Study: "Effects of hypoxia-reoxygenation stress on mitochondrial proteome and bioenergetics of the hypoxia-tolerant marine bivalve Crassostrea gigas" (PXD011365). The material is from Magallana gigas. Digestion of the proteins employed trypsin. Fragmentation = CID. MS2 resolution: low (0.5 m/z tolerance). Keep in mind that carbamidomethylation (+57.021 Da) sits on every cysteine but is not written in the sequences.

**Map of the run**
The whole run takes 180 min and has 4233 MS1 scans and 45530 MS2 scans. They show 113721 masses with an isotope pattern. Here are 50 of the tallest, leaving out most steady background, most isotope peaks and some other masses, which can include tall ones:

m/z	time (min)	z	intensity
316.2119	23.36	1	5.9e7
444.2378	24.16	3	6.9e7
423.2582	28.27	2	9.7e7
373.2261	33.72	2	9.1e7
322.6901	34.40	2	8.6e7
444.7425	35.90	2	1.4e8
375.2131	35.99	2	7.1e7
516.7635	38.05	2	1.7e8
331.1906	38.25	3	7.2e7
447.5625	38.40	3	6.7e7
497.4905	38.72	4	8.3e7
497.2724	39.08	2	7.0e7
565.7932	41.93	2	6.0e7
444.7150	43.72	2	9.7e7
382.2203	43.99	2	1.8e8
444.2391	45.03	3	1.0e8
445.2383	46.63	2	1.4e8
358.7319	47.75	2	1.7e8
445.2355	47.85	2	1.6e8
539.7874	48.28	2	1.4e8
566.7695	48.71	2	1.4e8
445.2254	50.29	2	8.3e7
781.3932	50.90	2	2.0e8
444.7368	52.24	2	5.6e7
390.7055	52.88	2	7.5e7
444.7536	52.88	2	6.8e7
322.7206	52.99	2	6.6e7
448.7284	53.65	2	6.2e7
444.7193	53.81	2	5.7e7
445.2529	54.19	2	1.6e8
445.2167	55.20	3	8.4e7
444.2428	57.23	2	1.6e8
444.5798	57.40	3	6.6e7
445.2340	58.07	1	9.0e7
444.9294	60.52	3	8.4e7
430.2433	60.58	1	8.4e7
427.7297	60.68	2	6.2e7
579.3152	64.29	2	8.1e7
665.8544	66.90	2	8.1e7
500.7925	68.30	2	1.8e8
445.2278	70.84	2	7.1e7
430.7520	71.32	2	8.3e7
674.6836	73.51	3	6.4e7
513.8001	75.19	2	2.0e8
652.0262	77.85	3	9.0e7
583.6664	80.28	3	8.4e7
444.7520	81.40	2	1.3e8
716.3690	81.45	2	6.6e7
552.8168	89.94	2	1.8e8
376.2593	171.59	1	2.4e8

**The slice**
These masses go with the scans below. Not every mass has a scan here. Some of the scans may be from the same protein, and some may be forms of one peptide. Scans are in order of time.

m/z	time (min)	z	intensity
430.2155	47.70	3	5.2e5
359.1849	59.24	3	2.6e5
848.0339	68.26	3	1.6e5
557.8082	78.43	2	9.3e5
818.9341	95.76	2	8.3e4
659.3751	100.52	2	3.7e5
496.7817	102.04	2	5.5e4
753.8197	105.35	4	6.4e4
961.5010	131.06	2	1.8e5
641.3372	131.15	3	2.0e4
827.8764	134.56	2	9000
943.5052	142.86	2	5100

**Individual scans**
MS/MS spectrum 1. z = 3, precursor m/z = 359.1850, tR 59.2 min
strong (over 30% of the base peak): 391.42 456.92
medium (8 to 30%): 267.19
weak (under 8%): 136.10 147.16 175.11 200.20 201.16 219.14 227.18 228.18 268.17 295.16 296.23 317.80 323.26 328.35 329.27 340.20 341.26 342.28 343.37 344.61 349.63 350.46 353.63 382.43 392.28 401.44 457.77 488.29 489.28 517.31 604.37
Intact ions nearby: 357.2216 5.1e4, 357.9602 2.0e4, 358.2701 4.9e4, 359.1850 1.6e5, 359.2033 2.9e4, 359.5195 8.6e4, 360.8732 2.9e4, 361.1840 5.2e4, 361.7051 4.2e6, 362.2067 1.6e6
Top candidate: YMFSRPFK [95%]
Peak annotations:
a2 267.19
b2 295.16
y5^2 317.80
b5^2 343.37
y6^2 or y3 391.42
y7^2 456.92

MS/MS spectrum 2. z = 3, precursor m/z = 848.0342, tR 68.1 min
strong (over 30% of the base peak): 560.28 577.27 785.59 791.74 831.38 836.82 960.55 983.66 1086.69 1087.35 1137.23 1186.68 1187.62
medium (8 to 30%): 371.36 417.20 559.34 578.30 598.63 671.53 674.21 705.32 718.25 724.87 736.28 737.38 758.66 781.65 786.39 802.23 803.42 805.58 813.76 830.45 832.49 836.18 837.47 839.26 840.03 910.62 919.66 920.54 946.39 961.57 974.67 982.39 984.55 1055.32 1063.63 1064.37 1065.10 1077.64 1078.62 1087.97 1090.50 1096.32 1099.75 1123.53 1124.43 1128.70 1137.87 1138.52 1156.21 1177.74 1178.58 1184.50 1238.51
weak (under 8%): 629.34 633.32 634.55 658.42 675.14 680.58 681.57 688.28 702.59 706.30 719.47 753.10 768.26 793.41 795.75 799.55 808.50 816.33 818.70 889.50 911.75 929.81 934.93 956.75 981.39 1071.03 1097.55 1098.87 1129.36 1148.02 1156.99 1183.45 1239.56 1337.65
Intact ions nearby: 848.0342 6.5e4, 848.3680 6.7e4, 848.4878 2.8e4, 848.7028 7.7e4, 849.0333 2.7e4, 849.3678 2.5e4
Top candidate: AVVTPYHNGPCYSDEFQCANGR [99%]
Peak annotations:
b4 371.36
y4 417.20
y5 577.27
y5 iso1 578.30
b11^2 598.63
b12-H2O^2 671.53
y11^2 674.21
b12^2 680.58
y6-NH3 688.28
y6 705.32
y6 iso1 706.30
y18^3 724.87
b7 768.26
b14^2 781.65
y20^3 791.74
y13^2 802.23
b15-H2O^2 836.82
b16-H2O^2 910.62
b16^2 919.66
y8 981.39
b17^2 983.66
b18^2 1063.63
y18^2 1086.69
y9 1096.32
b19^2 1098.87
y19^2 1137.23
b20^2 1156.21
y10 1183.45
b21^2 1184.50
y20^2 1186.68

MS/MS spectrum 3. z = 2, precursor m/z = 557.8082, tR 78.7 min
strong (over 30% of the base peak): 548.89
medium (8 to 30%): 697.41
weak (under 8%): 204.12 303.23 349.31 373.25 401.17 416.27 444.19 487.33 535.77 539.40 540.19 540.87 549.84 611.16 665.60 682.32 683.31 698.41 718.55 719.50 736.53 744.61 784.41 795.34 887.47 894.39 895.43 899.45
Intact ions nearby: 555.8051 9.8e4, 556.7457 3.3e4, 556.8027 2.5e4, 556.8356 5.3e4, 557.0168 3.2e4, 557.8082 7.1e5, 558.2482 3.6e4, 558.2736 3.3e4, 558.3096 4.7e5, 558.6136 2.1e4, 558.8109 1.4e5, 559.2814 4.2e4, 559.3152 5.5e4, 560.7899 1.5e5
Top candidate: QSDSPLALVGK [99%]
Peak annotations:
y2 204.12
y3 303.23
b4-NH3 401.17
y4 416.27
y5 487.33
parent-H2O^2 548.89
b6-NH3 611.16
b7-NH3 682.32
b7-NH3 iso1 683.31
y7 697.41
y7 iso1 698.41
b8-NH3 795.34
b9-NH3 894.39
b9-NH3 iso1 895.43

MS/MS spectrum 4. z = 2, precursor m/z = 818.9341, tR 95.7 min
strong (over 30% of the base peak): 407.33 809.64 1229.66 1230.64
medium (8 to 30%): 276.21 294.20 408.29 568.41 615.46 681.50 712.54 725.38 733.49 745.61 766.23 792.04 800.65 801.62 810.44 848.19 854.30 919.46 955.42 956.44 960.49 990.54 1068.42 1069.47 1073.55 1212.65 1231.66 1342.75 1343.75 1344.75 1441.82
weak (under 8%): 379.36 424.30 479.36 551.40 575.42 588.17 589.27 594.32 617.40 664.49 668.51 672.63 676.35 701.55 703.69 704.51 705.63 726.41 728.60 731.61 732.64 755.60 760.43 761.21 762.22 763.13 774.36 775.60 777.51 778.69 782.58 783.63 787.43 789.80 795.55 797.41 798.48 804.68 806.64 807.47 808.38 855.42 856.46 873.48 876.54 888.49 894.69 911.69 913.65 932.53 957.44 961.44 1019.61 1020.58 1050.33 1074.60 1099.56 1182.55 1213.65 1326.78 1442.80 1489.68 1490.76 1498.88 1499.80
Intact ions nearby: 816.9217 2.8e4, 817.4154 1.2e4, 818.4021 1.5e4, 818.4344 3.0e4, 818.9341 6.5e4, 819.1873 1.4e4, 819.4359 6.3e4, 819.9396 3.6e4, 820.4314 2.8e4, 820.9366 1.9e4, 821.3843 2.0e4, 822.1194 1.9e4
Top candidate: HGVIPLSTYMLNYK isolated at M+1 [99%]
Peak annotations:
b3-H2O 276.21
b3 294.20
a4 379.36
b4 407.33
b4 iso1 408.29
y3 424.30
y10^2 615.46
b6 617.40
y5 668.51
b7 704.51
y12-H2O^2 712.54
b13^2 745.61
a8 777.51
b8-H2O 787.43
parent-H2O^2 809.64
y7 932.53
y8 1019.61
y8 iso1 1020.58
b10 1099.56
b11 1212.65
b11 iso1 1213.65
y10 1229.66
y10 iso1 1230.64
b12 1326.78
y11 1342.75
y11 iso1 1343.75
y12 1441.82
y12 iso1 1442.80
b13 1489.68
b13 iso1 1490.76
y13 1498.88
y13 iso1 1499.80

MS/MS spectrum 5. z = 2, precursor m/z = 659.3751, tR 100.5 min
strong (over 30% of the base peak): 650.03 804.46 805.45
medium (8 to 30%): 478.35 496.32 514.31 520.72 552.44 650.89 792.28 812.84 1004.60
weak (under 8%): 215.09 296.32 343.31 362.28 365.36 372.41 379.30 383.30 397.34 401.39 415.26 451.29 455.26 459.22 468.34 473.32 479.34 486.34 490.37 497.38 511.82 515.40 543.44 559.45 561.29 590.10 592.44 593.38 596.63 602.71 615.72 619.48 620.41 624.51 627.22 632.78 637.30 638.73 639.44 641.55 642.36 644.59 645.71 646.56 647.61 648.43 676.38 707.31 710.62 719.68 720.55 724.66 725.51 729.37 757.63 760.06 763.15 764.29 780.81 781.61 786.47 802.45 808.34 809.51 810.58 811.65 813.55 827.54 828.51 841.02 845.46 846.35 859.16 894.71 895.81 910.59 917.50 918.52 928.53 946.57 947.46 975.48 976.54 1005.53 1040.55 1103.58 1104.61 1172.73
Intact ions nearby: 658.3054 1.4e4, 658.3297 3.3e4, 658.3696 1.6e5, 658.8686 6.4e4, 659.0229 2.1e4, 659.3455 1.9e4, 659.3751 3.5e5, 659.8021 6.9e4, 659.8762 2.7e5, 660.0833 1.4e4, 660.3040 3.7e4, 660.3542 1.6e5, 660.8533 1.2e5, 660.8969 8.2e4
Top candidate: LTVSLPSFTPQK [99%]
Peak annotations:
b3-H2O 296.32
b4-H2O 383.30
b4 401.39
y4 473.32
a5 486.34
b5-H2O 496.32
b5 514.31
b5 iso1 515.40
y10^2 552.44
parent-H2O^2 650.03
y6 707.31
y7 804.46
y7 iso1 805.45
b8 845.46
y8 917.50
b9 946.57
b9 iso1 947.46
y9 1004.60
y9 iso1 1005.53
y10 1103.58
y10 iso1 1104.61

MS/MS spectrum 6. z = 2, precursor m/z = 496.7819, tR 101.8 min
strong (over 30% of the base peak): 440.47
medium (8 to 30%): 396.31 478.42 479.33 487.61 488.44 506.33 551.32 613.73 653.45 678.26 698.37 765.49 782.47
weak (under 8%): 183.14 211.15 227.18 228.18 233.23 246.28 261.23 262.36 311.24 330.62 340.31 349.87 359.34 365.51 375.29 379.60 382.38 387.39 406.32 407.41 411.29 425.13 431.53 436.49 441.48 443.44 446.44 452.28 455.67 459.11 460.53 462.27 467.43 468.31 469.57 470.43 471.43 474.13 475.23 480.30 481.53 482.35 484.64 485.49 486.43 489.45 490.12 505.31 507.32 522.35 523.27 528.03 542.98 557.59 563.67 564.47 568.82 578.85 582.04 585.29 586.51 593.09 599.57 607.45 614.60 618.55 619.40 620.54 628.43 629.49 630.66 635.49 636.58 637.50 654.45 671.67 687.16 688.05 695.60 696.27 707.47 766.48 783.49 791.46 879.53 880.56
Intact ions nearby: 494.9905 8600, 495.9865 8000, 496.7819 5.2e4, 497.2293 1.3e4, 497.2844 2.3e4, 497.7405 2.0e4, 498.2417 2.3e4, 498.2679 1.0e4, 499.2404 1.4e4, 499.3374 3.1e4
Top candidate: LPEFFIAR [99%]
Peak annotations:
b2 211.15
y2 246.28
b3 340.31
y3 359.34
y7^2 440.47
parent-H2O^2 487.61
y4 506.33
y4 iso1 507.32
y5 653.45
y5 iso1 654.45
y6-NH3 765.49
y6-NH3 iso1 766.48
y6 782.47
y6 iso1 783.49
y7 879.53
y7 iso1 880.56

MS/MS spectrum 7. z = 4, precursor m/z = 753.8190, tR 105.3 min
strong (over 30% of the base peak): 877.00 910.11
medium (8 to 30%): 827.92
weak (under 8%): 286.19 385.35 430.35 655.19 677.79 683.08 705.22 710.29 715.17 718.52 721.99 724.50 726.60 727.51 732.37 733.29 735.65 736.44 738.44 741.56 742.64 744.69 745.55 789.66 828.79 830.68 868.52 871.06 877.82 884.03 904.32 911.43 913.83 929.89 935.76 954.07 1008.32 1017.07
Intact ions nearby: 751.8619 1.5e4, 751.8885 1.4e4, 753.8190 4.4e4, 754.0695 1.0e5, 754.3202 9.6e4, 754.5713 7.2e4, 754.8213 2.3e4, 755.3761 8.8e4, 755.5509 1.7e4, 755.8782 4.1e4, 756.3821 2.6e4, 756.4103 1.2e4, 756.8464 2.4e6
Top candidate: unknown

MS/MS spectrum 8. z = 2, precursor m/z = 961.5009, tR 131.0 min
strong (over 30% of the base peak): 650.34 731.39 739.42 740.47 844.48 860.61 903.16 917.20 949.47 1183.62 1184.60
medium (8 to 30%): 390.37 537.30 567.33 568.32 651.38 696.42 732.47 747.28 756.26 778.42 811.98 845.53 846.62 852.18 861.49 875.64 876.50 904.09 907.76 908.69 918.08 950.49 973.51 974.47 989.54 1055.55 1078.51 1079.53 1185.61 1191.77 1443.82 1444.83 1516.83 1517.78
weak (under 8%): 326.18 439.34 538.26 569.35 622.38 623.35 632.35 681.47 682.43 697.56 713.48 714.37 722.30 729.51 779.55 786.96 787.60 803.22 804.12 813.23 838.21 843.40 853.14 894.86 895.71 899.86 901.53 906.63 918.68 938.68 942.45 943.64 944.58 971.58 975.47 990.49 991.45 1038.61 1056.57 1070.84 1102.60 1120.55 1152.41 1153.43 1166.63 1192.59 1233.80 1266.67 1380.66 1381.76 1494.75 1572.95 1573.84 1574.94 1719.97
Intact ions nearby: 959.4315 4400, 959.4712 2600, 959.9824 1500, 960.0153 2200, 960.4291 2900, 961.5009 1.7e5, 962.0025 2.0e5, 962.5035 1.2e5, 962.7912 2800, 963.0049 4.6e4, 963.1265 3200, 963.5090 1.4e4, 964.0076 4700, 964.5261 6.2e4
Top candidate: YNKPEVLEPIPYEFIA [99%]
Peak annotations:
b5 632.35
b6-NH3 714.37
b6 731.39
b6 iso1 732.47
y6 739.42
y6 iso1 740.47
b7 844.48
b7 iso1 845.53
b14^2 860.61
b15^2 917.20
y8 949.47
y8 iso1 950.49
b8 973.51
b8 iso1 974.47
y9 1078.51
y9 iso1 1079.53
b10-NH3 1166.63
b10 1183.62
b10 iso1 1184.60
y10 1191.77
y10 iso1 1192.59
b12 1443.82
b12 iso1 1444.83
y13 1516.83
b14 1719.97

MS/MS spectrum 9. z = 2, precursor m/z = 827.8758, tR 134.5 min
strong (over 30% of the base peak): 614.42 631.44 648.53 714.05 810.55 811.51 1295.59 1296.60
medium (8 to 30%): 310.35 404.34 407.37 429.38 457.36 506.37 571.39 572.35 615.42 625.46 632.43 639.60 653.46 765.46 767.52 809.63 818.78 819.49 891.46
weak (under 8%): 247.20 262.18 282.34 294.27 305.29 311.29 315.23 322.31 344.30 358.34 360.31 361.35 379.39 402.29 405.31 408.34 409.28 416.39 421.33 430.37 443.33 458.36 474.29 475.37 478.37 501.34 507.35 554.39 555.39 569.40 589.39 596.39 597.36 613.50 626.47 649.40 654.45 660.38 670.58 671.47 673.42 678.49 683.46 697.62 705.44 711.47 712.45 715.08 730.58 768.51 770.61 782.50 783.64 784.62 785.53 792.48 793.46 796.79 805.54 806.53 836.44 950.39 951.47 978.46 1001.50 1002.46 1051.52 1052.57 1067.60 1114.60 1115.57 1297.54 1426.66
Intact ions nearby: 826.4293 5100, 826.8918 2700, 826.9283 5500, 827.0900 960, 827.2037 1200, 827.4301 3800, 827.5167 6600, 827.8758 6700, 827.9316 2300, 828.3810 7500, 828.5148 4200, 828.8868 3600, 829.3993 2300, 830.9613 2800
Top candidate: DIMPFTNYTYDFK [99%]
Peak annotations:
y2 294.27
b3 360.31
a4 429.38
b4 457.36
b4 iso1 458.36
y4-H2O 554.39
y10-H2O^2 639.60
y10^2 648.53
y5 673.42
b6 705.44
y11^2 714.05
parent-H2O^2 818.78
y6 836.44
y7 950.39
y7 iso1 951.47
y8 1051.52
y8 iso1 1052.57
y10 1295.59
y10 iso1 1296.60
y11 1426.66

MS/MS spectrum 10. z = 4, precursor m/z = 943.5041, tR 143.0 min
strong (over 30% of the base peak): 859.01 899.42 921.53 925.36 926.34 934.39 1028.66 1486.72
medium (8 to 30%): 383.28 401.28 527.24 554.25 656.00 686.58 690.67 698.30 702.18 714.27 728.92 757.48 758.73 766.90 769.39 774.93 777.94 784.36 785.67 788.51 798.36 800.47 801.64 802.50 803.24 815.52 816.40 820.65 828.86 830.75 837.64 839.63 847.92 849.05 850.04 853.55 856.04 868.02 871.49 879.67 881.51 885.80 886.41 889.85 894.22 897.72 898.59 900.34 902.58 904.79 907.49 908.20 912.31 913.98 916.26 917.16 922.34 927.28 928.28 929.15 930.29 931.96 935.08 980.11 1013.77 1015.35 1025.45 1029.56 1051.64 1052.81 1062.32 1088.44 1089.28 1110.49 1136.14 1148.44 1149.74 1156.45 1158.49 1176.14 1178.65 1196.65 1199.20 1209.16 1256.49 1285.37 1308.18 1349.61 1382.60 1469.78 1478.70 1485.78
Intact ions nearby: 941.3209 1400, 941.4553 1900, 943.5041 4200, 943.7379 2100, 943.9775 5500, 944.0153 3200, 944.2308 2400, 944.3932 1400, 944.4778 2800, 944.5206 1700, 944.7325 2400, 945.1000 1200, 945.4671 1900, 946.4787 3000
Top candidate: unidentified

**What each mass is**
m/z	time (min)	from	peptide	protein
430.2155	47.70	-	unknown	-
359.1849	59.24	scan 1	YMFSRPFK	Large ribosomal subunit protein eL21 (A0A8W8L8N9)
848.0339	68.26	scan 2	AVVTPYHNGPCYSDEFQCANGR	CUB domain-containing protein (A0A8W8K1G7)
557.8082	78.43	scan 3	QSDSPLALVGK	Cytosol aminopeptidase (A0A8W8IZ94)
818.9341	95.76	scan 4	HGVIPLSTYMLNYK isolated at M+1	Large ribosomal subunit protein eL21 (A0A8W8L8N9)
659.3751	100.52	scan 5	LTVSLPSFTPQK	B box-type domain-containing protein (A0A8W8LKM9)
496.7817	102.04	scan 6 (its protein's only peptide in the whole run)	LPEFFIAR	Transmembrane protein 101 (A0A8W8MW47) (rests on one peptide)
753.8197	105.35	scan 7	unknown	-
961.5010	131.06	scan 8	YNKPEVLEPIPYEFIA	Large ribosomal subunit protein eL21 (A0A8W8L8N9)
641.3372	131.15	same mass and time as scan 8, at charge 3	YNKPEVLEPIPYEFIA	Large ribosomal subunit protein eL21 (A0A8W8L8N9)
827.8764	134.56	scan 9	DIMPFTNYTYDFK	poly(A)-specific ribonuclease (A0A8W8MGK6)
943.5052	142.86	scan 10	unknown	-

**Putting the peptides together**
- Scans 1, 4 and 8: 3 peptides of Large ribosomal subunit protein eL21 (A0A8W8L8N9, Magallana gigas). These scans cover residues 29-36, 38-51 and 161-176 of its 176 residues.